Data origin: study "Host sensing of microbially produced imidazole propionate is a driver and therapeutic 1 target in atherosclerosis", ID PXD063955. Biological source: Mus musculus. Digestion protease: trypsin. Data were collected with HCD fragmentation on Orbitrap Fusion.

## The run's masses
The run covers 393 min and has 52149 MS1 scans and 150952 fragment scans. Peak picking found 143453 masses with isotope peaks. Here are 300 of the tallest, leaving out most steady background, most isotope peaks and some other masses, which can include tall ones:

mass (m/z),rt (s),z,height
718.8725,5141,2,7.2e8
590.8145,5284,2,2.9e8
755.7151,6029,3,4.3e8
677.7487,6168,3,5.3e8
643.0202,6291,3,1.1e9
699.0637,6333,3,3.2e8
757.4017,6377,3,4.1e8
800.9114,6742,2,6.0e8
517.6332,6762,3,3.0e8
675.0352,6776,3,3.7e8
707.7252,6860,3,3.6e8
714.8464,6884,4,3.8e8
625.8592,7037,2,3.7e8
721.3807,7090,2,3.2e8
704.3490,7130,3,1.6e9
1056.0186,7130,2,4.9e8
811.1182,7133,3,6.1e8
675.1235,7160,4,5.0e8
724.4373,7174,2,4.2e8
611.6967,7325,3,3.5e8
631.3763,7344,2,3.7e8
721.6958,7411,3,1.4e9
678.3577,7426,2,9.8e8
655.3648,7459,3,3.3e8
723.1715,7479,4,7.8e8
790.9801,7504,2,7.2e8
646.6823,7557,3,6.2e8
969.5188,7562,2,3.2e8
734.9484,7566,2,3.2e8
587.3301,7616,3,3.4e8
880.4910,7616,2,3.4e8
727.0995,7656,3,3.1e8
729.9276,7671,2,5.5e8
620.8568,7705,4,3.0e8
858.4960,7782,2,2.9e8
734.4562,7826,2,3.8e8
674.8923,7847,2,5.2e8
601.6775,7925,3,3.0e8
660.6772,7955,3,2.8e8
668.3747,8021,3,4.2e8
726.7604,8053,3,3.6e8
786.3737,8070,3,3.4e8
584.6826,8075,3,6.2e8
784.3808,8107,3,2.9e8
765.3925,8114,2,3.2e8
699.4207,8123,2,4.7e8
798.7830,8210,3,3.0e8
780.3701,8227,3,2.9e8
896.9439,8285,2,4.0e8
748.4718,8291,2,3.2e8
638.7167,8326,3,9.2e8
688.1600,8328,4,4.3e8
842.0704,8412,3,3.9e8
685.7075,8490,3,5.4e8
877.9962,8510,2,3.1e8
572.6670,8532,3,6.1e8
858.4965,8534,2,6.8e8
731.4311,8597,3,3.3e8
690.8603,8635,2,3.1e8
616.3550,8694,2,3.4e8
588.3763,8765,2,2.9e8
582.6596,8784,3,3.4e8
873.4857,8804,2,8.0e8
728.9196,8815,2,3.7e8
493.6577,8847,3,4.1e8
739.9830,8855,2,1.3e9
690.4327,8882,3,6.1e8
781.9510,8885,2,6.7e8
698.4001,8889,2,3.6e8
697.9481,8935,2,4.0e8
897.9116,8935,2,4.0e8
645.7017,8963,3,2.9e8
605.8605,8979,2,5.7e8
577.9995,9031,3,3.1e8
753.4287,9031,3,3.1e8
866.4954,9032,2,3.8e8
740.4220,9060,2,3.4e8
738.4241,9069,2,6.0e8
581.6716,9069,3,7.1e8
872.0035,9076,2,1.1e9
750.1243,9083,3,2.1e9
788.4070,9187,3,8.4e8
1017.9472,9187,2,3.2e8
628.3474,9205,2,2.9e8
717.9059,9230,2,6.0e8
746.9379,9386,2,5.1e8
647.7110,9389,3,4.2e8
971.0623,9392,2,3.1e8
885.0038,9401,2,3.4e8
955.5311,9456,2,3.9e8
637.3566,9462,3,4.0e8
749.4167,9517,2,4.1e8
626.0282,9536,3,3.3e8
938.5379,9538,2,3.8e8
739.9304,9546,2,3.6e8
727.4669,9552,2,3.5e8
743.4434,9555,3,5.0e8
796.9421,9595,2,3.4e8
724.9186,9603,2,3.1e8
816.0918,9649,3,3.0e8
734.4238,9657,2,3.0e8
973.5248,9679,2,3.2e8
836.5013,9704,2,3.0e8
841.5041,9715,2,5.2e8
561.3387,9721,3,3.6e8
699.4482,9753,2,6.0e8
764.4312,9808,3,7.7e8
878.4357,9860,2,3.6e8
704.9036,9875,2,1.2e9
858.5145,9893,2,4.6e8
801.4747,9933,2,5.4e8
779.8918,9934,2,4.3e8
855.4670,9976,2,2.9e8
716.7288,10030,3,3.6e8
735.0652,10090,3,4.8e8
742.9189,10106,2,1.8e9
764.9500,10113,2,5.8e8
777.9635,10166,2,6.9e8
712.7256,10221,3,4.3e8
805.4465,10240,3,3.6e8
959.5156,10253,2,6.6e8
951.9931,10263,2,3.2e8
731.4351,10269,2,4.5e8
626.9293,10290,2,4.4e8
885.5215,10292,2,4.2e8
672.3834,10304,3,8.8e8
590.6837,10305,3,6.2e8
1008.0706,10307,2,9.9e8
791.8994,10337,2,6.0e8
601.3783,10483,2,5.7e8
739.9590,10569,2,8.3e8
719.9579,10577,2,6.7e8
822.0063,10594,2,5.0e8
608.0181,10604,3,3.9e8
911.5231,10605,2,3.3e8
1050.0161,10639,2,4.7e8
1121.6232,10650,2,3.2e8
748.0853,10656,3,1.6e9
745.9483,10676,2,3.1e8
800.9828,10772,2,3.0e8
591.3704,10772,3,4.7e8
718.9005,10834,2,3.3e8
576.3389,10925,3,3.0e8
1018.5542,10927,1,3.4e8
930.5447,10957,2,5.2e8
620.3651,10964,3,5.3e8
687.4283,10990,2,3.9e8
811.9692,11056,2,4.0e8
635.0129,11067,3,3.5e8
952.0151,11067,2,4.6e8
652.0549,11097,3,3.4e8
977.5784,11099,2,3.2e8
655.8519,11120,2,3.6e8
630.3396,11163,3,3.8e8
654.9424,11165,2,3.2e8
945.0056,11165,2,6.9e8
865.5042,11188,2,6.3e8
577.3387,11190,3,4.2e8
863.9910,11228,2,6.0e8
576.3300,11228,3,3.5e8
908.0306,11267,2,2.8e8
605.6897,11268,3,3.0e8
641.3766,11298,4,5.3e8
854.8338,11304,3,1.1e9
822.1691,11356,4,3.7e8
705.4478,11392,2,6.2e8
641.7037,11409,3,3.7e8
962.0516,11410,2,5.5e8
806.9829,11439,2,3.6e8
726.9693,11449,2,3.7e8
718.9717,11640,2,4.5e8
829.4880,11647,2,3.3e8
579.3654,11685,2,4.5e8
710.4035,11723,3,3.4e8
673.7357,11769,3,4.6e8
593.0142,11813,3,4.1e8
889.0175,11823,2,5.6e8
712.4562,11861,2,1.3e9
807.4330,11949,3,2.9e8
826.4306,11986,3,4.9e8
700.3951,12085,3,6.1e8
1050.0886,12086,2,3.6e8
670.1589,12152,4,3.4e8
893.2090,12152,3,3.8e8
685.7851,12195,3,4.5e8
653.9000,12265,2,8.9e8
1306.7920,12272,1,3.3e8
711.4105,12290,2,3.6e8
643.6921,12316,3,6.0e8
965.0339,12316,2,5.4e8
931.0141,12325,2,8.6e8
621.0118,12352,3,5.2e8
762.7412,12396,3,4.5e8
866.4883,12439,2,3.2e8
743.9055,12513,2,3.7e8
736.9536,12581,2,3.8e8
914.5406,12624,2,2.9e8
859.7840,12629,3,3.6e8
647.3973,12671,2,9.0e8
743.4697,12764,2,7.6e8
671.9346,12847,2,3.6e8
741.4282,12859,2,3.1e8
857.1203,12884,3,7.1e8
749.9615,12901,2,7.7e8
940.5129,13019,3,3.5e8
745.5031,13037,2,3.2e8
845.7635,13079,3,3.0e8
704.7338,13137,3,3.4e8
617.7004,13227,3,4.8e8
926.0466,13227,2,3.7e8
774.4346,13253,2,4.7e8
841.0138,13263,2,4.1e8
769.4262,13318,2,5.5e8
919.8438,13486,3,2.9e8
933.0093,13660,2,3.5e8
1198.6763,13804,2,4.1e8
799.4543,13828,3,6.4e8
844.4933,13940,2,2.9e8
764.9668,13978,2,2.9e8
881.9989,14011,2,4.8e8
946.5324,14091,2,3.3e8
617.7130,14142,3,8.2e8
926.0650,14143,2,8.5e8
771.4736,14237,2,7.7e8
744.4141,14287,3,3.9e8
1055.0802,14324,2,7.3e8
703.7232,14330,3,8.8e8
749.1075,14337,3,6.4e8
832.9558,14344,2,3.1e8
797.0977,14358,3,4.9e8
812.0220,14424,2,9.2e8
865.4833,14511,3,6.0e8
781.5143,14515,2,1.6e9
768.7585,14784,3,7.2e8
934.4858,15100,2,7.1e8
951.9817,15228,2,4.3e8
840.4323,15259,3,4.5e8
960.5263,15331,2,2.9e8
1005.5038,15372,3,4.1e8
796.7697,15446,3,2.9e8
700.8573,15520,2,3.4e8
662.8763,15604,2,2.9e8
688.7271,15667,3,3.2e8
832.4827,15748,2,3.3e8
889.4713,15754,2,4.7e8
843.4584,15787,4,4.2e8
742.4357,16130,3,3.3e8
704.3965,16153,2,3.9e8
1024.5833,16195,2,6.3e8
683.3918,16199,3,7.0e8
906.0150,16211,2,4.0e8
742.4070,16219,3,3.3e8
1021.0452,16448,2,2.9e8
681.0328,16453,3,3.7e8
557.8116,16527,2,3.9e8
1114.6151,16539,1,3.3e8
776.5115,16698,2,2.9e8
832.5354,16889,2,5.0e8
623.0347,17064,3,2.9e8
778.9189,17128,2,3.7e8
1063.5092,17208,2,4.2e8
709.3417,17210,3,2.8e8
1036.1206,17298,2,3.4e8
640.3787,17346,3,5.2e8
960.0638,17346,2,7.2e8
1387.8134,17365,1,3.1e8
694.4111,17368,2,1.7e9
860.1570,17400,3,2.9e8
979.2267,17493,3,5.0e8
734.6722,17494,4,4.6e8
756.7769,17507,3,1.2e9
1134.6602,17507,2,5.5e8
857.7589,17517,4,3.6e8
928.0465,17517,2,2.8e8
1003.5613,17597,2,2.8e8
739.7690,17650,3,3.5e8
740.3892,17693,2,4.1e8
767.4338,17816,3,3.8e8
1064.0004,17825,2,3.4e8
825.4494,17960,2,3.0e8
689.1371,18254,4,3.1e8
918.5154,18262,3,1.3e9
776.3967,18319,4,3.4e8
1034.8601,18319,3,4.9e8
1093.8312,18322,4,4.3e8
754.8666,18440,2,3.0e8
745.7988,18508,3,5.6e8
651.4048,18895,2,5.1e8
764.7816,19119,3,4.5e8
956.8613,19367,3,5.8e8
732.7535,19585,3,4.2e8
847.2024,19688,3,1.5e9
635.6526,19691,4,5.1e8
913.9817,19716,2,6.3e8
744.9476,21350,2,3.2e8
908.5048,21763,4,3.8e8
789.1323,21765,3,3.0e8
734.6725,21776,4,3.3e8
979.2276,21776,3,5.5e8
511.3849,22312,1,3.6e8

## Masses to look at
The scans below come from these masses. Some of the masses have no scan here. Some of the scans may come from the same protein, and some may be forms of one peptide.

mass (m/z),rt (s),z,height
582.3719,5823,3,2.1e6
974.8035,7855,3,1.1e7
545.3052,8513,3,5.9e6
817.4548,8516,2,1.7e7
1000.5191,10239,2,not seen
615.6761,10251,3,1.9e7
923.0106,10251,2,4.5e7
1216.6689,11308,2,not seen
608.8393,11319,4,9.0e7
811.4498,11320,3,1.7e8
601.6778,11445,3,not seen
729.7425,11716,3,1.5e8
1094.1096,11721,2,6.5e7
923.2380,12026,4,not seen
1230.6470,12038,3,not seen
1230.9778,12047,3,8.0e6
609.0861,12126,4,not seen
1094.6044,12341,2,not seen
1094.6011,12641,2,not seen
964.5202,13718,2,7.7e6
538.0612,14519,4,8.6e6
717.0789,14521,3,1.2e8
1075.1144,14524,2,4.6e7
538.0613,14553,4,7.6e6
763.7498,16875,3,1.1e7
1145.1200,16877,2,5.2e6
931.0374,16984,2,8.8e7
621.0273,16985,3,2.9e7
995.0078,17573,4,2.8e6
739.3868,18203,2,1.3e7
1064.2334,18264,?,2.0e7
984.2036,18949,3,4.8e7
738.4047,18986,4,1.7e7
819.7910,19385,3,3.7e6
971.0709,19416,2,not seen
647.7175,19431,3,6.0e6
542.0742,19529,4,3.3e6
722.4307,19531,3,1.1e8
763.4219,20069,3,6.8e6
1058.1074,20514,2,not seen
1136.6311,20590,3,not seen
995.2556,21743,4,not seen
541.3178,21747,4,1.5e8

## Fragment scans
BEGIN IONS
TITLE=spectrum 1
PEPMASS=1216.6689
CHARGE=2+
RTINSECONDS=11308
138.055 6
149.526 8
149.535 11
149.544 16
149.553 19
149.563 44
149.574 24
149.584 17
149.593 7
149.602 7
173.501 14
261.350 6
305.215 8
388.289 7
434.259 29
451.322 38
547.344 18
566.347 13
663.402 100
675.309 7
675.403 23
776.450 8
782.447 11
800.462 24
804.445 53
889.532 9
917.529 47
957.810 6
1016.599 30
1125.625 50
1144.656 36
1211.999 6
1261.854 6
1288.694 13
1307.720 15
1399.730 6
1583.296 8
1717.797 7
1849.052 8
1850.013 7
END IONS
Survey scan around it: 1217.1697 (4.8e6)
Sequences that fit: {"[TMTpro]-ELQELVQYPVEHPDK[TMTpro]": "near certain, 99%"}
Fragment assignments: y1 = 451.322; y2 = 566.347; y3 = 663.402; y4 = 800.462; y7 = 1125.625; y8 = 1288.694; b1 = 434.259; b2 = 547.344; b3 = 675.403; b4 = 804.445; b5 = 917.529; b6 = 1016.599; b7 = 1144.656; b8 = 1307.720; y4-H2O = 782.447; y9-NH3 = 1399.730; a4 = 776.450; a5 = 889.532; internal PVEHPD = 675.309; whole tag = 305.215

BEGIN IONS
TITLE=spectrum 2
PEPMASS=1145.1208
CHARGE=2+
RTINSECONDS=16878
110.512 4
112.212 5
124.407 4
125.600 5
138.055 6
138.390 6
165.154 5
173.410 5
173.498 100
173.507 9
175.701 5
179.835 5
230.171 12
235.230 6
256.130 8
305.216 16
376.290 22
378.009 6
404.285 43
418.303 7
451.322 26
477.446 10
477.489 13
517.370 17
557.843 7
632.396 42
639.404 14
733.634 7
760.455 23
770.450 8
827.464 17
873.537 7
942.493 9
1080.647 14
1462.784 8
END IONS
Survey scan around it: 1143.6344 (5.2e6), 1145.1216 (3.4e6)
Sequences that fit: {"[TMTpro]-VIN[Deamidated]QILTEMDGMSTK[TMTpro]": "near certain, 98%"}
Fragment assignments: y1 = 451.322; y3 = 639.404; y4 = 770.450; y5 = 827.464; y6 = 942.493; b1 = 404.285; b2 = 517.370; b3 = 632.396; b4 = 760.455; b5 = 873.537; b10 = 1462.784; a1 = 376.290; whole tag = 305.216

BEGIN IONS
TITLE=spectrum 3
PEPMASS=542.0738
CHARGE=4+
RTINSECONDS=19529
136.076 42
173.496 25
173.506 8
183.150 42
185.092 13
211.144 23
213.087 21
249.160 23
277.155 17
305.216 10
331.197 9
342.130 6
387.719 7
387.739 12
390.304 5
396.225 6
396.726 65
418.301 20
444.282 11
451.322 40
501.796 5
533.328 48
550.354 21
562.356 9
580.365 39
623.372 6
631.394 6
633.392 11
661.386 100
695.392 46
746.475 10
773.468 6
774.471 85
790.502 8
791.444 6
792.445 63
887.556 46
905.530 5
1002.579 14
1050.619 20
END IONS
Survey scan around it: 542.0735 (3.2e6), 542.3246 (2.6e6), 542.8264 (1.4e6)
Sequences that fit: {"[TMTpro]-LDQLIYIPLPDEK[TMTpro]": "near certain, 99%"}
Fragment assignments: y1 = 451.322; y2 = 580.365; y3 = 695.392; y4 = 792.445; y4++ = 396.726; y5 = 905.530; y6 = 1002.579; y6++ = 501.796; b1 = 418.301; b2 = 533.328; b3 = 661.386; b4 = 774.471; b5 = 887.556; b6 = 1050.619; y2-H2O = 562.356; y4-H2O++ = 387.719; a1 = 390.304; a3 = 633.392; a4 = 746.475; internal IP-CO = 183.150; internal PD-CO = 185.092; internal IP = 211.144; internal PD = 213.087; internal IY-CO = 249.160; internal IY = 277.155; internal PDE = 342.130; imm Y = 136.076; whole tag = 305.216

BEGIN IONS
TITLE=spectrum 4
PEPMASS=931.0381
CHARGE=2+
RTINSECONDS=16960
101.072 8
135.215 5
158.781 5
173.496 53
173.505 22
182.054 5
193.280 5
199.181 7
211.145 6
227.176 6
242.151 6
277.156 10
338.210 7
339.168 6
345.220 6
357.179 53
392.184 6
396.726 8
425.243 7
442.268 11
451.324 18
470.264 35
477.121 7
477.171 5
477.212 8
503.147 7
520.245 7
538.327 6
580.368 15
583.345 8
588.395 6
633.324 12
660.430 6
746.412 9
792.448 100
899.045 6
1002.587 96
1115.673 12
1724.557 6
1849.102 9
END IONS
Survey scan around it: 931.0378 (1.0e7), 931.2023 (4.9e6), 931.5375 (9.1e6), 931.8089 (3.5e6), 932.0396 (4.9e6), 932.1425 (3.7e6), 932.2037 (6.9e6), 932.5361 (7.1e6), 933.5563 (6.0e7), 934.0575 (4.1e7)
Compared with scan 3, this peptide measures about 304.20 Da lighter. Shared peaks include scan 3's y1, y2, y4 and y6. Moved by the same mass: scan 3's b3 to 357.179, b4 to 470.264, b5 to 583.345, b6 to 746.412.
Sequences that fit: {"LDQLIYIPLPDEK[TMTpro]": "near certain, 99%"}
Fragment assignments: y1 = 451.324; y2 = 580.368; y4 = 792.448; y6 = 1002.587; y7 = 1115.673; b3 = 357.179; b4 = 470.264; b5 = 583.345; b6 = 746.412; b3-H2O = 339.168; a4 = 442.268; internal LI-CO = 199.181; internal IP = 211.145; internal LI = 227.176; internal QL = 242.151; internal IY = 277.156; imm Q = 101.072

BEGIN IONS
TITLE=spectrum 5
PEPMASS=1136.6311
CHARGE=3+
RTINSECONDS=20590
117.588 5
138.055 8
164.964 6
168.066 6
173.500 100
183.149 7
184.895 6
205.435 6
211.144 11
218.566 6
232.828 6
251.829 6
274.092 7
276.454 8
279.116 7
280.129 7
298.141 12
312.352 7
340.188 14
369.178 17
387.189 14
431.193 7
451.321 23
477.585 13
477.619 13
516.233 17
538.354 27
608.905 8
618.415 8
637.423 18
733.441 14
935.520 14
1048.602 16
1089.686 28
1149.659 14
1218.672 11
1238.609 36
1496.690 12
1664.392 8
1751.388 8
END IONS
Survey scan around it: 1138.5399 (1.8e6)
Sequences that fit: {"[TMTpro]-TLVDMALTSPLQDDSINQAPLEIVSK[TMTpro] as its M+1 isotope": "very likely, 85%", "something else": "long shot, 15%"}
Fragment assignments: y1 = 451.321; y2 = 538.354; y3 = 637.423; y7 = 1089.686; b3 = 618.415; b4 = 733.441; b6 = 935.520; b7 = 1048.602; b8 = 1149.659; b9-H2O = 1218.672; internal PLE = 340.188

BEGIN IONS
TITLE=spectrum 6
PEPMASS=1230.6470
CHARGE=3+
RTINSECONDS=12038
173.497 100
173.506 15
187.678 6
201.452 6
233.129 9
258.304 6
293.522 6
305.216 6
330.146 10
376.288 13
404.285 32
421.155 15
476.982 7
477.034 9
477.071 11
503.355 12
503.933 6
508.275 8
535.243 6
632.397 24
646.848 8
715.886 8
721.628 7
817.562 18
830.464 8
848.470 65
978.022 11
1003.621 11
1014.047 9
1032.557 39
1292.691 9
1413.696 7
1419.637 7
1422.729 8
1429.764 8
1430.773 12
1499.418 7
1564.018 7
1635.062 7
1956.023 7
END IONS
Sequences that fit: {"[TMTpro]-VVETDPSPYC[Carbamidomethyl]IVAPDTVIHC[Carbamidomethyl]EGEPIK[TMTpro]R": "very likely, 90%"}
Fragment assignments: y4 = 817.562; y6 = 1003.621; y8++ = 646.848; y9 = 1429.764; y14++ = 978.022; b1 = 404.285; b2 = 503.355; b3 = 632.397; b5 = 848.470; b7 = 1032.557; b9 = 1292.691; b5-H2O = 830.464; a1 = 376.288; internal PYC[Carbamidomethyl] = 421.155; whole tag = 305.216; y9 iso1 = 1430.773

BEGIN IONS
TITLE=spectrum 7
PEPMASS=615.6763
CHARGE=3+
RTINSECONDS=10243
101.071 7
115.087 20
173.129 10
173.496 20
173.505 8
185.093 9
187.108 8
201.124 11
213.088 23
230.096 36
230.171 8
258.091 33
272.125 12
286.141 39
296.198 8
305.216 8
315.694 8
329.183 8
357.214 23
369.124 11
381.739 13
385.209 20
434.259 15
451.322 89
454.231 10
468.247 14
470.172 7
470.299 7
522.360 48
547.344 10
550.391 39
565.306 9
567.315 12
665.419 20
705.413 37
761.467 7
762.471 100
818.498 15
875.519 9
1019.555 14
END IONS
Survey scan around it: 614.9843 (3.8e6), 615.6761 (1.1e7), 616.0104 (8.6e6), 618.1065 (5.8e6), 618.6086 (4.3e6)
Sequences that fit: {"LGDVISIQPC[Carbamidomethyl]PDVK[TMTpro]": "near certain, 99%"}
Fragment assignments: y1 = 451.322; y2 = 550.391; y3 = 665.419; y4 = 762.471; y4++ = 381.739; y6 = 1019.555; b3 = 286.141; b4 = 385.209; y7-H2O++ = 565.306; b6-H2O = 567.315; a4 = 357.214; internal IS-CO = 173.129; internal PD-CO = 185.093; internal IS = 201.124; internal PD = 213.088; internal PC[Carbamidomethyl]-CO = 230.096; internal PC[Carbamidomethyl] = 258.091; internal GDV = 272.125; internal SIQ = 329.183; internal PC[Carbamidomethyl]PD = 470.172; imm Q = 101.071; whole tag = 305.216

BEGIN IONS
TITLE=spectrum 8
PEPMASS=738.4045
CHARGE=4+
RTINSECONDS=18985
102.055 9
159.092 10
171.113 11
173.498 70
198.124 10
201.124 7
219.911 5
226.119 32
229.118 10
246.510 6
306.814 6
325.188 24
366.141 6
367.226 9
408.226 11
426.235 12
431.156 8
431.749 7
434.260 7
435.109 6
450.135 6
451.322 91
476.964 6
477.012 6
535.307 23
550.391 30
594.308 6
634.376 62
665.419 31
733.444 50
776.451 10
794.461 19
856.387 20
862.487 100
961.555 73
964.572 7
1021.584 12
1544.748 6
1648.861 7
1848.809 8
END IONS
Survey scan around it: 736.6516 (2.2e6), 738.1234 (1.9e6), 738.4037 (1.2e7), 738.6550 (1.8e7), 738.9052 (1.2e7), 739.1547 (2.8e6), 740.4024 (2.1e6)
Sequences that fit: {"[TMTpro]-ETVVEVPQVTWEDIGGLEDVK[TMTpro]": "near certain, 99%"}
Fragment assignments: y1 = 451.322; y2 = 550.391; y3 = 665.419; y4 = 794.461; y6 = 964.572; y7 = 1021.584; b1 = 434.260; b2 = 535.307; b3 = 634.376; b4 = 733.444; b5 = 862.487; b6 = 961.555; y4-H2O = 776.451; internal IG = 171.113; internal PQ-CO = 198.124; internal TV = 201.124; internal PQ = 226.119; internal VE = 229.118; internal VPQ = 325.188; internal PQVT = 426.235; internal WED = 431.156; imm E = 102.055; imm W = 159.092

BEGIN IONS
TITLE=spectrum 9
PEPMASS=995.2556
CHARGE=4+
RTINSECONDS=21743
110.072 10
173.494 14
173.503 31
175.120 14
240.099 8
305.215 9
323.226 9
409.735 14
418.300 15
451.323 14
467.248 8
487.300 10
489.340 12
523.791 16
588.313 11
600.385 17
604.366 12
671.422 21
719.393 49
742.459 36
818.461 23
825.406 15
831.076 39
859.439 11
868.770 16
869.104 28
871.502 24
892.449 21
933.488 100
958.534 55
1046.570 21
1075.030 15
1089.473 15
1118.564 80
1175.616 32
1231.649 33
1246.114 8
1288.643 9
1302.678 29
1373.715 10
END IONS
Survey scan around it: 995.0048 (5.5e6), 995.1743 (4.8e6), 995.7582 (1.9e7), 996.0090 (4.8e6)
Sequences that fit: {"[TMTpro]-LADDVDLEQVANETHGHVGADLAALC[Carbamidomethyl]SEAALQAIR as its M+1 isotope": "very likely, 90%"}
Fragment assignments: y1 = 175.120; y4 = 487.300; y5 = 600.385; y6 = 671.422; y7 = 742.459; y8 = 871.502; y9 = 958.534; y10 = 1118.564; y11 = 1231.649; y12 = 1302.678; y13 = 1373.715; b1 = 418.300; b2 = 489.340; b3 = 604.366; b4 = 719.393; b5 = 818.461; b6 = 933.488; b7 = 1046.570; b8 = 1175.616; b17++ = 1075.030; b21++ = 1246.114; b21+++ = 831.076; b22+++ = 868.770; b23+++ = 892.449; imm H = 110.072; whole tag = 305.215; b22+++ iso1 = 869.104

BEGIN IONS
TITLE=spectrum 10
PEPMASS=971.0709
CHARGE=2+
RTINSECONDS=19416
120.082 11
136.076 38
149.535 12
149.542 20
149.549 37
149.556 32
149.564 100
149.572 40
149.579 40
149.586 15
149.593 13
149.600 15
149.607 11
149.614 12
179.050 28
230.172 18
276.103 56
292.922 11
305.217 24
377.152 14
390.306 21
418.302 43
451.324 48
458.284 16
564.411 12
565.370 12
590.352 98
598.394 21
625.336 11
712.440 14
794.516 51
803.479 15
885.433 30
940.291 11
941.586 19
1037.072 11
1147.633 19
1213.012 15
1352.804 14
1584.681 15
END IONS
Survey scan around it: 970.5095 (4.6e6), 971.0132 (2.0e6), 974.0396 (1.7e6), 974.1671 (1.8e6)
Sequences that fit: {"[TMTpro]-LGDPLEAFPVFK[TMTpro]": "near certain, 99%"}
Fragment assignments: y1 = 451.324; y2 = 598.394; y4 = 794.516; y5 = 941.586; b1 = 418.302; b3 = 590.352; b8 = 1147.633; a1 = 390.306; imm F = 120.082; whole tag = 305.217

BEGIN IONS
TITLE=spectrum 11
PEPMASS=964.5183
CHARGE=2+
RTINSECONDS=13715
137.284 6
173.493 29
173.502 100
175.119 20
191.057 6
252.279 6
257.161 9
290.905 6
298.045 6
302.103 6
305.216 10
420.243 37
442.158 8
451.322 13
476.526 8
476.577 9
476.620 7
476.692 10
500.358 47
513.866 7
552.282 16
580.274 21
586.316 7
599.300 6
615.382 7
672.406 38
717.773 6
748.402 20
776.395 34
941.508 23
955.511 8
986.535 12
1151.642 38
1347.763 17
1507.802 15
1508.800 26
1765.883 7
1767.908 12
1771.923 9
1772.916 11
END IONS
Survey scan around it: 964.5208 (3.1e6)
Sequences that fit: none found
Several fragments fit a peptide of similar m/z: [TMTpro]-DC[Carbamidomethyl]PVPLPGDGDLLVR [z=2] - y1 = 175.119; y4 = 500.358; b2 = 580.274; y5 = 615.382; y6 = 672.406; b4 = 776.395; y9 = 941.508; b6 = 986.535; y11 = 1151.642; y13 = 1347.763; y14 = 1507.802

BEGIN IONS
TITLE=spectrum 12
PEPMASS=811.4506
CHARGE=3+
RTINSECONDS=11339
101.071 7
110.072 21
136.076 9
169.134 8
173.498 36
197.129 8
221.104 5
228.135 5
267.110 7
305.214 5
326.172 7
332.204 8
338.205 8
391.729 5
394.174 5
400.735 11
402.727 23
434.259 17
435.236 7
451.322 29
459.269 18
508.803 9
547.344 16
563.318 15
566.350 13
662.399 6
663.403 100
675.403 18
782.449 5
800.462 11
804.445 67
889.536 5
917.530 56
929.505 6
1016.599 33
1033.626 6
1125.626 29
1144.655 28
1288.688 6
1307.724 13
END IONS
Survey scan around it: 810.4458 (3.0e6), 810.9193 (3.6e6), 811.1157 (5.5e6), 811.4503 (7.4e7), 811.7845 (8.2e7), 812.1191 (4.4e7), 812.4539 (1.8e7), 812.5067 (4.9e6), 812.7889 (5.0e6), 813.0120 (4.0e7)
Same neutral mass as scan 1, at another charge. Shared peaks include that scan's b7, b8, y1, y2, y3, y4, y7 and y8.
Sequences that fit: {"[TMTpro]-ELQELVQYPVEHPDK[TMTpro]": "near certain, 99%"}
Fragment assignments: y1 = 451.322; y2 = 566.350; y3 = 663.403; y3++ = 332.204; y4 = 800.462; y4++ = 400.735; y5 = 929.505; y7 = 1125.626; y7++ = 563.318; y8 = 1288.688; b1 = 434.259; b2 = 547.344; b3 = 675.403; b4 = 804.445; b5 = 917.530; b6 = 1016.599; b7 = 1144.655; b8 = 1307.724; y4-H2O = 782.449; y4-H2O++ = 391.729; a5 = 889.536; internal PV-CO = 169.134; internal PV = 197.129; internal VQ = 228.135; internal EH = 267.110; internal PVE = 326.172; imm Q = 101.071; imm H = 110.072; imm Y = 136.076; whole tag = 305.214

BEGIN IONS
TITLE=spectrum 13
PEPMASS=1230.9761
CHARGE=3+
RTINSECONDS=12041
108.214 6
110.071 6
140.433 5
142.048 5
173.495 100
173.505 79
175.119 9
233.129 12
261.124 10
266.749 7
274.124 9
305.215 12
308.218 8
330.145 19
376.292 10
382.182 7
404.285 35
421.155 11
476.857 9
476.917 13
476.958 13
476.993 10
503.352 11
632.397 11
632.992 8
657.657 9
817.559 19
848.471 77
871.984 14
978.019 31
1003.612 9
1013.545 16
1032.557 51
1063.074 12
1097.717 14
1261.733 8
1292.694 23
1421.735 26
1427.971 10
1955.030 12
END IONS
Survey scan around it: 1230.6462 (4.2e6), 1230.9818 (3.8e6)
Sequences that fit: {"[TMTpro]-VVETDPSPYC[Carbamidomethyl]IVAPDTVIHC[Carbamidomethyl]EGEPIK[TMTpro]R as its M+1 isotope": "near certain, 99%"}
Fragment assignments: y1 = 175.119; y4 = 817.559; y6 = 1003.612; y12++ = 871.984; y14 = 1955.030; y14++ = 978.019; y15++ = 1013.545; y16++ = 1063.074; y22++ = 1421.735; b1 = 404.285; b2 = 503.352; b3 = 632.397; b5 = 848.471; b7 = 1032.557; a1 = 376.292; internal PY-CO = 233.129; internal PY = 261.124; internal C[Carbamidomethyl]I = 274.124; internal PYC[Carbamidomethyl] = 421.155; imm H = 110.071; whole tag = 305.215

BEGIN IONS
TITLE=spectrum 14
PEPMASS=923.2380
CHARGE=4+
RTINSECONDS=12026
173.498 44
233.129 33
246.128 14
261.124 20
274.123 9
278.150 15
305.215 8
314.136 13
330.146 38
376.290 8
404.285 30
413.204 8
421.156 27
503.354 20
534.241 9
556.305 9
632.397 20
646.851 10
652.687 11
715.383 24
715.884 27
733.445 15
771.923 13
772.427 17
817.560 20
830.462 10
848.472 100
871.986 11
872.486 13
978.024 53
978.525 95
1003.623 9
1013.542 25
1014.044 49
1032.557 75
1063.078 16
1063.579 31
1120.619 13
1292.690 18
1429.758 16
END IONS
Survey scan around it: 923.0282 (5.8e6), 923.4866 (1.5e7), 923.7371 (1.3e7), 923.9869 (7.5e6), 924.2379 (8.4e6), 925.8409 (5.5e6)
Same neutral mass as scan 6, in a different charge state and at about the same time. The peaks in common include that scan's b3, b5, b7, y4, y6, y8++, y9 and y14++.
Sequences that fit: {"[TMTpro]-VVETDPSPYC[Carbamidomethyl]IVAPDTVIHC[Carbamidomethyl]EGEPIK[TMTpro]R": "near certain, 99%"}
Fragment assignments: y4 = 817.560; y6 = 1003.623; y8++ = 646.851; y9 = 1429.758; y9++ = 715.383; y10++ = 771.923; y12++ = 871.986; y14++ = 978.024; y15++ = 1013.542; y16++ = 1063.078; b1 = 404.285; b2 = 503.354; b3 = 632.397; b4 = 733.445; b5 = 848.472; b7 = 1032.557; b5-H2O = 830.462; a1 = 376.290; internal PY-CO = 233.129; internal C[Carbamidomethyl]I-CO = 246.128; internal PY = 261.124; internal C[Carbamidomethyl]I = 274.123; internal TDP = 314.136; internal PDTV = 413.204; internal PYC[Carbamidomethyl] = 421.156; internal PYC[Carbamidomethyl]I = 534.241; whole tag = 305.215; y9++ iso1 = 715.884; y10++ iso1 = 772.427; y12++ iso1 = 872.486; y14++ iso1 = 978.525; y15++ iso1 = 1014.044; y16++ iso1 = 1063.579

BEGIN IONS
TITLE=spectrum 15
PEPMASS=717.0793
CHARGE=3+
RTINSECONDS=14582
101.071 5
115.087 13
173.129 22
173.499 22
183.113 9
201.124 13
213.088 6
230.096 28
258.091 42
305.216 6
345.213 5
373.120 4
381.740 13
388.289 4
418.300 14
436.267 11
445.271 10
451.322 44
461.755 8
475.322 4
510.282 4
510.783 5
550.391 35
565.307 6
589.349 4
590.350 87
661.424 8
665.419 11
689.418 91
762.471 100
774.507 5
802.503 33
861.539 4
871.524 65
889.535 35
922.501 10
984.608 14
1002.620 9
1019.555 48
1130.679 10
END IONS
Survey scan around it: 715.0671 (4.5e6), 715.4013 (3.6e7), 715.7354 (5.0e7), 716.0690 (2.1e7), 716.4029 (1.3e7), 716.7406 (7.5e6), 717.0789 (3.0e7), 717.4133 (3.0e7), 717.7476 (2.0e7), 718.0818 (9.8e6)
Compared with scan 7, the neutral mass is about 304.21 Da heavier. Shared peaks include scan 7's y1, y2, y3, y4, y4++ and y6. Moved by the same mass: scan 7's b3 to 590.350, b4 to 689.418.
Sequences that fit: {"[TMTpro]-LGDVISIQPC[Carbamidomethyl]PDVK[TMTpro]": "near certain, 99%"}
Fragment assignments: y1 = 451.322; y2 = 550.391; y3 = 665.419; y4 = 762.471; y4++ = 381.740; y5 = 922.501; y5++ = 461.755; y6 = 1019.555; y6++ = 510.282; b1 = 418.300; b2 = 475.322; b3 = 590.350; b4 = 689.418; b5 = 802.503; b6 = 889.535; b7 = 1002.620; b8 = 1130.679; y7-H2O++ = 565.307; b6-H2O = 871.524; b7-H2O = 984.608; a4 = 661.424; a5 = 774.507; a6 = 861.539; internal IS-CO = 173.129; internal IS-H2O = 183.113; internal IS = 201.124; internal PD = 213.088; internal PC[Carbamidomethyl]-CO = 230.096; internal PC[Carbamidomethyl] = 258.091; internal C[Carbamidomethyl]PD = 373.120; imm Q = 101.071; whole tag = 305.216; y6++ iso1 = 510.783

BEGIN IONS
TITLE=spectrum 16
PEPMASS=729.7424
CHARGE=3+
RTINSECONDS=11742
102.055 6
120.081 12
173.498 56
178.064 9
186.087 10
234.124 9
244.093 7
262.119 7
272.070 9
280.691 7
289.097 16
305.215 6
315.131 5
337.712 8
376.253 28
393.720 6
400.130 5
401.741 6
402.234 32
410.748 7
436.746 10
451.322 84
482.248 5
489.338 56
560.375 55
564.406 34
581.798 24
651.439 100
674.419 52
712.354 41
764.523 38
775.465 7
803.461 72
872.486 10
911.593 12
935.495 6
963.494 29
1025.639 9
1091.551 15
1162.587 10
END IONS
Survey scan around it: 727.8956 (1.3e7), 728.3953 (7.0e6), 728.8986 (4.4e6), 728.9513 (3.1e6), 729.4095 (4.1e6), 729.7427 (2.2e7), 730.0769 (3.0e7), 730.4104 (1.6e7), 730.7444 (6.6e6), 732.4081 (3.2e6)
Sequences that fit: {"[TMTpro]-AIANEC[Carbamidomethyl]QANFISIK[TMTpro]": "near certain, 99%"}
Fragment assignments: y1 = 451.322; y2 = 564.406; y3 = 651.439; y4 = 764.523; y5 = 911.593; y6 = 1025.639; b1 = 376.253; b2 = 489.338; b3 = 560.375; b4 = 674.419; b5 = 803.461; b6 = 963.494; b7 = 1091.551; b8 = 1162.587; a5 = 775.465; a6 = 935.495; internal AN = 186.087; internal NF-CO = 234.124; internal NE = 244.093; internal NF = 262.119; internal C[Carbamidomethyl]Q = 289.097; internal ANE = 315.131; imm E = 102.055; imm F = 120.081; whole tag = 305.215

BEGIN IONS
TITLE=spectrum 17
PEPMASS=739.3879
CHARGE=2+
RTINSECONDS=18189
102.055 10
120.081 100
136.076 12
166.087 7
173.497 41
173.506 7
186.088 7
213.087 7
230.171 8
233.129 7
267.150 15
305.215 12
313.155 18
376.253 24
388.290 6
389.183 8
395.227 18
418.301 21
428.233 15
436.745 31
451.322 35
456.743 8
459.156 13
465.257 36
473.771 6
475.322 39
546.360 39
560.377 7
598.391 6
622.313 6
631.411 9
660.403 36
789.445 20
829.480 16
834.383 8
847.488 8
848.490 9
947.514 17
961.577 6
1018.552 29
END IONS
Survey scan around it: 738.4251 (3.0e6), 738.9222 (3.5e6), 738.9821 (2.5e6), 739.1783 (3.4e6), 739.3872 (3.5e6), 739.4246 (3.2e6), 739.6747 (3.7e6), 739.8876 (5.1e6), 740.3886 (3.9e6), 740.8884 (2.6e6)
Sequences that fit: {"[TMTpro]-AVANETGAFFF": "near certain, 99%"}
Fragment assignments: y1 = 166.087; y2 = 313.155; b1 = 376.253; b2 = 475.322; b3 = 546.360; b4 = 660.403; b5 = 789.445; b7 = 947.514; b8 = 1018.552; internal AN = 186.088; imm E = 102.055; imm F = 120.081; whole tag = 305.215

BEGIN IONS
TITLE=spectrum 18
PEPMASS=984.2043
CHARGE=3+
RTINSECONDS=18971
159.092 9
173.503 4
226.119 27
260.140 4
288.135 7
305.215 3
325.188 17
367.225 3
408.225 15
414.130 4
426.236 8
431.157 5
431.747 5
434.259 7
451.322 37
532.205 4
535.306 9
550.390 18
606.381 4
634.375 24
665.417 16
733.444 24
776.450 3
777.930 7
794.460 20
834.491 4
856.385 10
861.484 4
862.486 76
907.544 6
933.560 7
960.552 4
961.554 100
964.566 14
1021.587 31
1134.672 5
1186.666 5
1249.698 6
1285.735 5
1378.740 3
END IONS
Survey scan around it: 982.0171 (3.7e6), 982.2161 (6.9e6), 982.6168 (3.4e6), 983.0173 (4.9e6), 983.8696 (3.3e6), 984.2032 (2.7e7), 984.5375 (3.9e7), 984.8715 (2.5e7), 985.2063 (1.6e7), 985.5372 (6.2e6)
The same neutral mass as scan 8, at another charge and at about the same time. The peaks in common include that scan's b5, b6, y1, y2, y3, y4, y6 and y7.
Sequences that fit: {"[TMTpro]-ETVVEVPQVTWEDIGGLEDVK[TMTpro]": "near certain, 99%"}
Fragment assignments: y1 = 451.322; y2 = 550.390; y3 = 665.417; y4 = 794.460; y5 = 907.544; y6 = 964.566; y7 = 1021.587; y8 = 1134.672; y9 = 1249.698; y10 = 1378.740; b1 = 434.259; b2 = 535.306; b3 = 634.375; b4 = 733.444; b5 = 862.486; b6 = 961.554; b8 = 1186.666; b9 = 1285.735; y4-H2O = 776.450; a3 = 606.381; a5 = 834.491; a6 = 933.560; internal PQ = 226.119; internal TW-CO = 260.140; internal TW = 288.135; internal VPQ = 325.188; internal PQVT = 426.236; internal WED = 431.157; internal TWED = 532.205; imm W = 159.092; whole tag = 305.215

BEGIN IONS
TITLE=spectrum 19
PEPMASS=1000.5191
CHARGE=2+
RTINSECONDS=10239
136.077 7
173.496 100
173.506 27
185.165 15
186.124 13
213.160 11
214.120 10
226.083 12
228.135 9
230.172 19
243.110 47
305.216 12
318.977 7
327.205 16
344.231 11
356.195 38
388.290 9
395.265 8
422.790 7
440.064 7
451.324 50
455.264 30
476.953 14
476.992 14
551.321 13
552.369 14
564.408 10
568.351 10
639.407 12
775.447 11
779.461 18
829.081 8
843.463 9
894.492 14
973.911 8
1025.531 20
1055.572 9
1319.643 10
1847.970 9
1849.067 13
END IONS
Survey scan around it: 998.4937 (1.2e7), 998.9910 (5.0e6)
Sequences that fit: {"VINQILTEMDGM[Oxidation]STK[TMTpro]": "very likely, 95%"}
Fragment assignments: y1 = 451.324; y2 = 552.369; y3 = 639.407; y5 = 843.463; y9 = 1319.643; b2 = 213.160; b3 = 327.205; b4 = 455.264; b5 = 568.351; y5-CH4SO = 779.461; b5-NH3 = 551.321; b8-NH3 = 894.492; b9-NH3 = 1025.531; a2 = 185.165; internal INQ = 356.195; whole tag = 305.216

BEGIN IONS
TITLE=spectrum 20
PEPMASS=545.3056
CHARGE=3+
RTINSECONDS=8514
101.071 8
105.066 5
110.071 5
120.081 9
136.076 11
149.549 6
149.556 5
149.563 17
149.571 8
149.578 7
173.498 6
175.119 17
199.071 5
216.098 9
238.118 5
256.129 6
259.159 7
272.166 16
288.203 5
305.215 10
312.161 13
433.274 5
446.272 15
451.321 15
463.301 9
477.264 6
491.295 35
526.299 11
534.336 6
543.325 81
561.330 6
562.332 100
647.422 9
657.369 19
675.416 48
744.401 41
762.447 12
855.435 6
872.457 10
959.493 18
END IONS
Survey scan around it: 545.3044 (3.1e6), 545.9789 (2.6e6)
Sequences that fit: {"[TMTpro]-WALSQSNPSALR": "near certain, 99%"}
Fragment assignments: y1 = 175.119; y2 = 288.203; y4 = 446.272; y5 = 543.325; y5++ = 272.166; y6 = 657.369; y7 = 744.401; y8 = 872.457; y9 = 959.493; b1 = 491.295; b2 = 562.332; b3 = 675.416; b4 = 762.447; y5-NH3 = 526.299; y8-NH3 = 855.435; a1 = 463.301; a2 = 534.336; a3 = 647.422; internal SQ = 216.098; internal PSA-H2O = 238.118; internal PSA = 256.129; imm Q = 101.071; whole tag = 305.215

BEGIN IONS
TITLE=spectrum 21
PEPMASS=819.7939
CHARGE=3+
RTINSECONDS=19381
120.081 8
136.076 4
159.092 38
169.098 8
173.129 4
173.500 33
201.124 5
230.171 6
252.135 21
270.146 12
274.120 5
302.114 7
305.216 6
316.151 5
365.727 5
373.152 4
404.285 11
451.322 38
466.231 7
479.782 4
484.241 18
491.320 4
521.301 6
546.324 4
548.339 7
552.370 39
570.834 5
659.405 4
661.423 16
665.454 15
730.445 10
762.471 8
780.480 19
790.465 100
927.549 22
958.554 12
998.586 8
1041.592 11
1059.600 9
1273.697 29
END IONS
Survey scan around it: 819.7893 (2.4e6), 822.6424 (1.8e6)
Sequences that fit: {"[TMTpro]-VSGLEPATVDWAFDLTK[TMTpro]": "near certain, 99%"}
Fragment assignments: y1 = 451.322; y2 = 552.370; y3 = 665.454; y4 = 780.480; y5 = 927.549; y6 = 998.586; b1 = 404.285; b2 = 491.320; b3 = 548.339; b4 = 661.423; b5 = 790.465; b7 = 958.554; b8 = 1059.600; b10 = 1273.697; y4-H2O = 762.471; b8-H2O = 1041.592; internal PA = 169.098; internal TV-CO = 173.129; internal TV = 201.124; internal PAT-H2O = 252.135; internal PAT = 270.146; internal DW-CO = 274.120; internal DW = 302.114; internal TVD = 316.151; internal DWA = 373.152; internal PATVD = 484.241; imm F = 120.081; imm W = 159.092; whole tag = 305.216

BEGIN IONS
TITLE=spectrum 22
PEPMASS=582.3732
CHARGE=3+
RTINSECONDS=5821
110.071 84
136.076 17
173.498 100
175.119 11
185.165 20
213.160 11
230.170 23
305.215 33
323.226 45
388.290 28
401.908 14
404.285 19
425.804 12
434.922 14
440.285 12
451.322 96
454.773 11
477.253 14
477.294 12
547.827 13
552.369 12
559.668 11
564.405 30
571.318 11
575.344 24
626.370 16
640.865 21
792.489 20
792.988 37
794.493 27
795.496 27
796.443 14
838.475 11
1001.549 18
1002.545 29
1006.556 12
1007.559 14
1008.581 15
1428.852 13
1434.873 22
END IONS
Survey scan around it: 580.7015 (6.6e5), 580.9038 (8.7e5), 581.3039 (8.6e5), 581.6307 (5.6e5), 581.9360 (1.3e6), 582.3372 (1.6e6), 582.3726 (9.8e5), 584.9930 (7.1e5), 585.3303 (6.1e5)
Sequences that fit: unknown

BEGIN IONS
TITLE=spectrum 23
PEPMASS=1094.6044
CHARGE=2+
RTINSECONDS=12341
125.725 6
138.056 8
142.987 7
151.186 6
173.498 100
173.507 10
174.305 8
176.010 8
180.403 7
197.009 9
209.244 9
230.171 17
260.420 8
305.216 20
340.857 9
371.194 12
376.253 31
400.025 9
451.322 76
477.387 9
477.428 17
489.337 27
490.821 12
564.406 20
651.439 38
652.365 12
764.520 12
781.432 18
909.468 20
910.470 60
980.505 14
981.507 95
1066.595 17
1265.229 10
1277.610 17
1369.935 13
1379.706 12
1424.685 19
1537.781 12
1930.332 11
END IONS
Sequences that fit: {"[TMTpro]-AIAN[Deamidated]EC[Carbamidomethyl]QANFISIK[TMTpro]": "long shot, 35%", "[TMTpro]-AIANEC[Carbamidomethyl]QAN[Deamidated]FISIK[TMTpro]": "long shot, 35%", "[TMTpro]-AIANEC[Carbamidomethyl]Q[Deamidated]ANFISIK[TMTpro]": "long shot, 25%"}
Same sequence; the site is what is uncertain.
Fragment assignments, taking the likeliest candidate: y1 = 451.322; y2 = 564.406; y3 = 651.439; y4 = 764.520; b1 = 376.253; b2 = 489.337; b9 = 1277.610; b10 = 1424.685; b11 = 1537.781; whole tag = 305.216

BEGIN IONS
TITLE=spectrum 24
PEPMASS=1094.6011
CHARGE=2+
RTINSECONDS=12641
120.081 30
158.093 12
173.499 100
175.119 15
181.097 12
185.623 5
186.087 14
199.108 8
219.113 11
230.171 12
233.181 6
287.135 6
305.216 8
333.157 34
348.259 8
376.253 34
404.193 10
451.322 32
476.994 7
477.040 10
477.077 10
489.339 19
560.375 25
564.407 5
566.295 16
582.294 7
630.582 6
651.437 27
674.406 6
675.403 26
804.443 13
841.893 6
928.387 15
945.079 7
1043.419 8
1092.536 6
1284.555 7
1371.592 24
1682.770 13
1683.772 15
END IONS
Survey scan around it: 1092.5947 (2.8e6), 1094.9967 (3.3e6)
Compared with scan 16, the neutral mass is about 0.98 Da heavier. Shared peaks include that scan's b1, b2, b3, y1, y2 and y3. Shifted by that mass: scan 16's b4 to 675.403, b5 to 804.443, b7 to 1092.536.
Sequences that fit: {"[TMTpro]-AIAN[Deamidated]EC[Carbamidomethyl]QANFISIK[TMTpro]": "near certain, 99%"}
Fragment assignments: y1 = 451.322; y2 = 564.407; y3 = 651.437; b1 = 376.253; b2 = 489.339; b3 = 560.375; b4 = 675.403; b5 = 804.443; b7 = 1092.536; a1 = 348.259; internal ANF = 333.157; imm F = 120.081; whole tag = 305.216

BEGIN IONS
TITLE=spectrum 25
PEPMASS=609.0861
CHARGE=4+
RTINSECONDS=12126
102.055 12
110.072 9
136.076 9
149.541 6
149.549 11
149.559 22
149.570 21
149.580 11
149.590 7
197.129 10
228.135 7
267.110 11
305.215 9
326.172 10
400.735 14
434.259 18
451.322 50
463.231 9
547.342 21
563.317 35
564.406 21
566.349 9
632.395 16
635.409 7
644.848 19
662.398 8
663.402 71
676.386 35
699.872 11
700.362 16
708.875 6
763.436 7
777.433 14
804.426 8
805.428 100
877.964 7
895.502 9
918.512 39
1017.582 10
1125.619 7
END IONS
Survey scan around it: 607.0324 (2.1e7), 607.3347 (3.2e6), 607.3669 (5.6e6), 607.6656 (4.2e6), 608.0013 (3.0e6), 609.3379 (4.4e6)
Relative to scan 12, this peptide measures about 0.99 Da heavier. Recurring here: scan 12's b1, b2, y1, y2, y3, y4++, y7 and y7++. Shifted by that mass: scan 12's b3 to 676.386, b4 to 805.428, b5 to 918.512, b6 to 1017.582.
Sequences that fit: {"[TMTpro]-ELQ[Deamidated]ELVQYPVEHPDK[TMTpro]": "near certain, 99%"}
Fragment assignments: y1 = 451.322; y2 = 566.349; y3 = 663.402; y4++ = 400.735; y7 = 1125.619; y7++ = 563.317; y8++ = 644.848; y9++ = 708.875; b1 = 434.259; b2 = 547.342; b3 = 676.386; b4 = 805.428; b5 = 918.512; b6 = 1017.582; y9-H2O++ = 699.872; y9-NH3++ = 700.362; a4 = 777.433; internal PV = 197.129; internal VQ = 228.135; internal EH = 267.110; internal PVE = 326.172; internal PVEH = 463.231; imm E = 102.055; imm H = 110.072; imm Y = 136.076; whole tag = 305.215

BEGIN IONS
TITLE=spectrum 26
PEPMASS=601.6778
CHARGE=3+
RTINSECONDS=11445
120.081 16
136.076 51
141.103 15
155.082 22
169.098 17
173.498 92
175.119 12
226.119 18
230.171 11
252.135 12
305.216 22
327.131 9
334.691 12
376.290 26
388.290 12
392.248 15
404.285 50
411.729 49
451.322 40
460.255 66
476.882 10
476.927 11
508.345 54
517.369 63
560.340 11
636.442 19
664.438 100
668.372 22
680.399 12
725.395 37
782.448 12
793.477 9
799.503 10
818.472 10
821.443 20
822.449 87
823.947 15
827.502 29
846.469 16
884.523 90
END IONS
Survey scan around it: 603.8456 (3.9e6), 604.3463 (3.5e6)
Sequences that fit: {"[TMTpro]-VLFYGPPGC[Carbamidomethyl]GK[TMTpro]": "near certain, 99%"}
Fragment assignments: y1 = 451.322; y2 = 508.345; y3 = 668.372; y3++ = 334.691; y4 = 725.395; y5 = 822.449; y5++ = 411.729; y6++ = 460.255; b1 = 404.285; b2 = 517.369; b3 = 664.438; b4 = 827.502; b5 = 884.523; a1 = 376.290; a3 = 636.442; a4 = 799.503; internal GP = 155.082; internal GPP = 252.135; imm F = 120.081; imm Y = 136.076; whole tag = 305.216

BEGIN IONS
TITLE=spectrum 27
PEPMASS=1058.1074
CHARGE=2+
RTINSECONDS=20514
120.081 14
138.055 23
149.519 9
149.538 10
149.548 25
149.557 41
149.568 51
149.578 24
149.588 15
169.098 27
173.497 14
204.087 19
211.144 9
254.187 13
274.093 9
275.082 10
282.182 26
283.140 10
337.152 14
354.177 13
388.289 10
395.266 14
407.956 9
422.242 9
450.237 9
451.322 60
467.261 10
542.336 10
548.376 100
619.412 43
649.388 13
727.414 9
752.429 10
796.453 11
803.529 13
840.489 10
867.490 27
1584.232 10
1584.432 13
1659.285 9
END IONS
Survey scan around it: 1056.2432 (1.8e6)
Sequences that fit: {"NAPAIIFIDELDAIAPK[TMTpro]": "near certain, 99%"}
Fragment assignments: y1 = 451.322; y2 = 548.376; y3 = 619.412; y5 = 803.529; b3 = 283.140; b4 = 354.177; b5 = 467.261; b7 = 727.414; b8 = 840.489; b4-NH3 = 337.152; b5-NH3 = 450.237; internal PAI = 282.182; internal PAII = 395.266; internal PAIIF = 542.336; imm F = 120.081

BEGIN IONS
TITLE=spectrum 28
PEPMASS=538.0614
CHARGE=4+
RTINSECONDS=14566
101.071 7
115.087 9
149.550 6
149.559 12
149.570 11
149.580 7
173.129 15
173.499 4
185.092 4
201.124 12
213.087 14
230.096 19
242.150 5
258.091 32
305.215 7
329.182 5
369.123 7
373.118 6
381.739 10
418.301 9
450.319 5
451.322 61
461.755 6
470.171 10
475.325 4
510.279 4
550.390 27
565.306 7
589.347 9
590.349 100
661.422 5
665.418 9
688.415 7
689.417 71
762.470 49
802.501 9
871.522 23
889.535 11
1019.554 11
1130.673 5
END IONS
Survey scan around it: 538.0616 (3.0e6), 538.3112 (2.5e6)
Same neutral mass as scan 15, at another charge and at about the same time. Recurring here: scan 15's y1, y2, y3, y4, y4++, y5++, y6 and y6++.
Sequences that fit: {"[TMTpro]-LGDVISIQPC[Carbamidomethyl]PDVK[TMTpro]": "near certain, 99%"}
Fragment assignments: y1 = 451.322; y2 = 550.390; y3 = 665.418; y4 = 762.470; y4++ = 381.739; y5++ = 461.755; y6 = 1019.554; y6++ = 510.279; b1 = 418.301; b2 = 475.325; b3 = 590.349; b4 = 689.417; b5 = 802.501; b6 = 889.535; b8 = 1130.673; y7-H2O++ = 565.306; b6-H2O = 871.522; a4 = 661.422; internal IS-CO = 173.129; internal PD-CO = 185.092; internal IS = 201.124; internal PD = 213.087; internal PC[Carbamidomethyl]-CO = 230.096; internal IQ = 242.150; internal PC[Carbamidomethyl] = 258.091; internal SIQ = 329.182; internal C[Carbamidomethyl]PD = 373.118; internal PC[Carbamidomethyl]PD = 470.171; imm Q = 101.071; whole tag = 305.215

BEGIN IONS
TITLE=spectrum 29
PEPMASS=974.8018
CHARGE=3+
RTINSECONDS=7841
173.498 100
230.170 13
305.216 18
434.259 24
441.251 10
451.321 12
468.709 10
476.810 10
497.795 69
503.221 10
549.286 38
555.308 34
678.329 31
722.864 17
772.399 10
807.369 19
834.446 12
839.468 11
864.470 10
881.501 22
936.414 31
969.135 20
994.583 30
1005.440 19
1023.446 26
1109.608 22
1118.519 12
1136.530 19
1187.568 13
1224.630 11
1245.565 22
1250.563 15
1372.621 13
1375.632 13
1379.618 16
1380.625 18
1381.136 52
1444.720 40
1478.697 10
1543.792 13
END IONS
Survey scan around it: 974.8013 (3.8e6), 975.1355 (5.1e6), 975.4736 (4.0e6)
Sequences that fit: {"[TMTpro]-EDEEESLNEVGYDDIGGC[Carbamidomethyl]RK[TMTpro]": "near certain, 99%"}
Fragment assignments: y1 = 451.321; y5 = 881.501; y5++ = 441.251; y6 = 994.583; y6++ = 497.795; y7 = 1109.608; y7++ = 555.308; y8 = 1224.630; y10 = 1444.720; y10++ = 722.864; y11 = 1543.792; y11++ = 772.399; y18++ = 1187.568; b1 = 434.259; b2 = 549.286; b3 = 678.329; b4 = 807.369; b5 = 936.414; b6 = 1023.446; b7 = 1136.530; b8 = 1250.563; b9 = 1379.618; b10 = 1478.697; y5-NH3 = 864.470; b6-H2O = 1005.440; b7-H2O = 1118.519; prec-NH3+++ = 969.135; whole tag = 305.216; b9 iso1 = 1380.625

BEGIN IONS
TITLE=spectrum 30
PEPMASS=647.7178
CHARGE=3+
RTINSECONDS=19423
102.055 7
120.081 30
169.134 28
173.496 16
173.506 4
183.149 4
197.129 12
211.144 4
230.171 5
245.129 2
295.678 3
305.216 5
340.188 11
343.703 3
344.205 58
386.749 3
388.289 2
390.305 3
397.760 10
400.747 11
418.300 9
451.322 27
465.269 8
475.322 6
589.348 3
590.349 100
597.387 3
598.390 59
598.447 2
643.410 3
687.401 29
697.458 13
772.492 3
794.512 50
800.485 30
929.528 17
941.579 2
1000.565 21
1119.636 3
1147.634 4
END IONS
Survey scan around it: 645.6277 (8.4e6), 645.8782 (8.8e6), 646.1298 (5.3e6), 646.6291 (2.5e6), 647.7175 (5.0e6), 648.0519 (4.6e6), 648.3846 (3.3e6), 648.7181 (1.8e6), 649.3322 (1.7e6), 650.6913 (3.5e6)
The same neutral mass as scan 10, in a different charge state and at about the same time. Recurring here: scan 10's b1, b3, b8, y1, y2, y4 and y5.
Sequences that fit: {"[TMTpro]-LGDPLEAFPVFK[TMTpro]": "near certain, 99%"}
Fragment assignments: y1 = 451.322; y2 = 598.390; y3 = 697.458; y4 = 794.512; y4++ = 397.760; y5 = 941.579; b1 = 418.300; b2 = 475.322; b3 = 590.349; b4 = 687.401; b5 = 800.485; b6 = 929.528; b7 = 1000.565; b8 = 1147.634; a1 = 390.305; a5 = 772.492; a8 = 1119.636; internal PV-CO = 169.134; internal PL-CO = 183.149; internal PV = 197.129; internal PL = 211.144; internal FP = 245.129; internal PLE = 340.188; imm E = 102.055; imm F = 120.081; whole tag = 305.216

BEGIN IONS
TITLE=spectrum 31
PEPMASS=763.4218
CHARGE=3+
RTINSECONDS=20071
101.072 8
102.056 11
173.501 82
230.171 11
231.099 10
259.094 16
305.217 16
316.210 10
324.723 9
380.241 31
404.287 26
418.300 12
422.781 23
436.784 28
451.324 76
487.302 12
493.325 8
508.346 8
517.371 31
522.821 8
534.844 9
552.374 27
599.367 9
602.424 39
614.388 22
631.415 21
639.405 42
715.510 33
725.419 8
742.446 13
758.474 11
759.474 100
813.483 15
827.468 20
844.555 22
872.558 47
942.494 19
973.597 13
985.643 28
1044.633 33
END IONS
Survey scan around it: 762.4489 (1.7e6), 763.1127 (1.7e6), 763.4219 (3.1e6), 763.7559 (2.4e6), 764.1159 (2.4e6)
Compared with scan 2, this peptide measures about 0.98 Da lighter. Shared peaks include that scan's b1, b2, y1, y3, y5 and y6. Moved by the same mass: that scan's b3 to 631.415, b4 to 759.474, b5 to 872.558.
Sequences that fit: {"[TMTpro]-VINQILTEMDGMSTK[TMTpro]": "near certain, 99%"}
Fragment assignments: y1 = 451.324; y2 = 552.374; y3 = 639.405; y5 = 827.468; y6 = 942.494; b1 = 404.287; b2 = 517.371; b3 = 631.415; b4 = 759.474; b5 = 872.558; b6 = 985.643; b3-NH3 = 614.388; b4-NH3 = 742.446; internal TE = 231.099; imm Q = 101.072; imm E = 102.056; whole tag = 305.217

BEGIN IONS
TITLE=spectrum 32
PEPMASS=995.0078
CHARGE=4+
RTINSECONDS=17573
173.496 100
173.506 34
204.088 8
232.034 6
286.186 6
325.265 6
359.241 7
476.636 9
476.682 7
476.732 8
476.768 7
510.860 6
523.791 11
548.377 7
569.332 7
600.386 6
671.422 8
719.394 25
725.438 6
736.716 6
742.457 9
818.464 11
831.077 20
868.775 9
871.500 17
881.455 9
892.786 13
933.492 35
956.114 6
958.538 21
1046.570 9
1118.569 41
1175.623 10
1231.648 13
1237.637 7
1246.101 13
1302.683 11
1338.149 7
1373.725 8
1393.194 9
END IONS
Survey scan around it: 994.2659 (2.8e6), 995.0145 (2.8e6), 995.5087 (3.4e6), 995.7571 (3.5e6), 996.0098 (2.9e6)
Sequences that fit: {"[TMTpro]-LADDVDLEQVANETHGHVGADLAALC[Carbamidomethyl]SEAALQAIR": "very likely, 90%"}
Fragment assignments: y3 = 359.241; y5 = 600.386; y6 = 671.422; y7 = 742.457; y8 = 871.500; y9 = 958.538; y10 = 1118.569; y11 = 1231.648; y12 = 1302.683; y13 = 1373.725; b4 = 719.394; b5 = 818.464; b6 = 933.492; b7 = 1046.570; b8 = 1175.623; b21++ = 1246.101; b21+++ = 831.077; b22+++ = 868.775; b23++ = 1338.149; y7-NH3 = 725.438; y27-NH3++ = 1393.194

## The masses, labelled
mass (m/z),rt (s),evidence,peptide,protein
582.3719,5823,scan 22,no label,-
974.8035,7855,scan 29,[TMTpro]-EDEEESLNEVGYDDIGGC[Carbamidomethyl]RK[TMTpro],Vcp
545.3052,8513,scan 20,[TMTpro]-WALSQSNPSALR,Vcp
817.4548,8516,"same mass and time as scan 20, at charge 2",[TMTpro]-WALSQSNPSALR,Vcp
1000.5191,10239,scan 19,VINQILTEMDGM[Oxidation]STK[TMTpro],Vcp
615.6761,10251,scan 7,LGDVISIQPC[Carbamidomethyl]PDVK[TMTpro],Vcp
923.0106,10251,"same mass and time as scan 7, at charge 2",LGDVISIQPC[Carbamidomethyl]PDVK[TMTpro],Vcp
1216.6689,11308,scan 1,[TMTpro]-ELQELVQYPVEHPDK[TMTpro],Vcp
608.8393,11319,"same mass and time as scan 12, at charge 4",[TMTpro]-ELQELVQYPVEHPDK[TMTpro],Vcp
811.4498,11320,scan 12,[TMTpro]-ELQELVQYPVEHPDK[TMTpro],Vcp
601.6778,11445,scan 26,[TMTpro]-VLFYGPPGC[Carbamidomethyl]GK[TMTpro],Vcp
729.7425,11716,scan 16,[TMTpro]-AIANEC[Carbamidomethyl]QANFISIK[TMTpro],Vcp
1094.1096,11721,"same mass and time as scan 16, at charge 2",[TMTpro]-AIANEC[Carbamidomethyl]QANFISIK[TMTpro],Vcp
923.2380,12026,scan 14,[TMTpro]-VVETDPSPYC[Carbamidomethyl]IVAPDTVIHC[Carbamidomethyl]EGEPIK[TMTpro]R,Vcp
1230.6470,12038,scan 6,[TMTpro]-VVETDPSPYC[Carbamidomethyl]IVAPDTVIHC[Carbamidomethyl]EGEPIK[TMTpro]R,Vcp
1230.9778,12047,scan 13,[TMTpro]-VVETDPSPYC[Carbamidomethyl]IVAPDTVIHC[Carbamidomethyl]EGEPIK[TMTpro]R as its M+1 isotope,Vcp
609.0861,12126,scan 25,[TMTpro]-ELQ[Deamidated]ELVQYPVEHPDK[TMTpro],Vcp
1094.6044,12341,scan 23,[TMTpro]-AIAN[Deamidated]EC[Carbamidomethyl]QANFISIK[TMTpro] (site uncertain),Vcp
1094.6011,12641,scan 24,[TMTpro]-AIAN[Deamidated]EC[Carbamidomethyl]QANFISIK[TMTpro],Vcp
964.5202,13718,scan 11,no label,-
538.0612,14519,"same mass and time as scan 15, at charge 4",[TMTpro]-LGDVISIQPC[Carbamidomethyl]PDVK[TMTpro],Vcp
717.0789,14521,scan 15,[TMTpro]-LGDVISIQPC[Carbamidomethyl]PDVK[TMTpro],Vcp
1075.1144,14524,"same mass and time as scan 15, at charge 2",[TMTpro]-LGDVISIQPC[Carbamidomethyl]PDVK[TMTpro],Vcp
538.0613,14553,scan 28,[TMTpro]-LGDVISIQPC[Carbamidomethyl]PDVK[TMTpro],Vcp
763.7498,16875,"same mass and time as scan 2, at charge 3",[TMTpro]-VIN[Deamidated]QILTEMDGMSTK[TMTpro],Vcp
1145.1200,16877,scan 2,[TMTpro]-VIN[Deamidated]QILTEMDGMSTK[TMTpro],Vcp
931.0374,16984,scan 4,LDQLIYIPLPDEK[TMTpro],Vcp
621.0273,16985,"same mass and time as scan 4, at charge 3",LDQLIYIPLPDEK[TMTpro],Vcp
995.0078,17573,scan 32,[TMTpro]-LADDVDLEQVANETHGHVGADLAALC[Carbamidomethyl]SEAALQAIR,Vcp
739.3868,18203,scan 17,[TMTpro]-AVANETGAFFF,Vcp
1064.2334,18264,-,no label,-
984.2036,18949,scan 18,[TMTpro]-ETVVEVPQVTWEDIGGLEDVK[TMTpro],Vcp
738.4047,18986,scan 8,[TMTpro]-ETVVEVPQVTWEDIGGLEDVK[TMTpro],Vcp
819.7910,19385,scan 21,[TMTpro]-VSGLEPATVDWAFDLTK[TMTpro],Naa40
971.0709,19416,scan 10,[TMTpro]-LGDPLEAFPVFK[TMTpro],Naa40
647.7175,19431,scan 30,[TMTpro]-LGDPLEAFPVFK[TMTpro],Naa40
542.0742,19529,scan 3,[TMTpro]-LDQLIYIPLPDEK[TMTpro],Vcp
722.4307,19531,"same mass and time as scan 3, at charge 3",[TMTpro]-LDQLIYIPLPDEK[TMTpro],Vcp
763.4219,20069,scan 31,[TMTpro]-VINQILTEMDGMSTK[TMTpro],Vcp
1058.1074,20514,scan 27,NAPAIIFIDELDAIAPK[TMTpro],Vcp
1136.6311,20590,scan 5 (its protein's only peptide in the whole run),[TMTpro]-TLVDMALTSPLQDDSINQAPLEIVSK[TMTpro] as its M+1 isotope,Cmip (rests on one peptide)
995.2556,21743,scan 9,[TMTpro]-LADDVDLEQVANETHGHVGADLAALC[Carbamidomethyl]SEAALQAIR as its M+1 isotope,Vcp
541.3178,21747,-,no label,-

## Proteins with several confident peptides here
- Scans 1, 2, 3, 4, 6, 7, 8, 9, 12, 13, 14, 15, 16, 17, 18, 19, 20, 23, 24, 25, 26, 27, 28, 29, 31 and 32: 13 peptides of Transitional endoplasmic reticulum ATPase (Vcp, Q01853). These scans cover residues 96-109, 165-211, 257-267, 296-312, 390-424, 454-486, 488-502, 514-524, 530-543, 600-614 and 639-651 of its 806 residues.
- Scans 10, 21 and 30: 2 peptides of N-alpha-acetyltransferase 40 (Naa40, Q8VE10). These scans cover residues 35-46 and 62-78 of its 237 residues.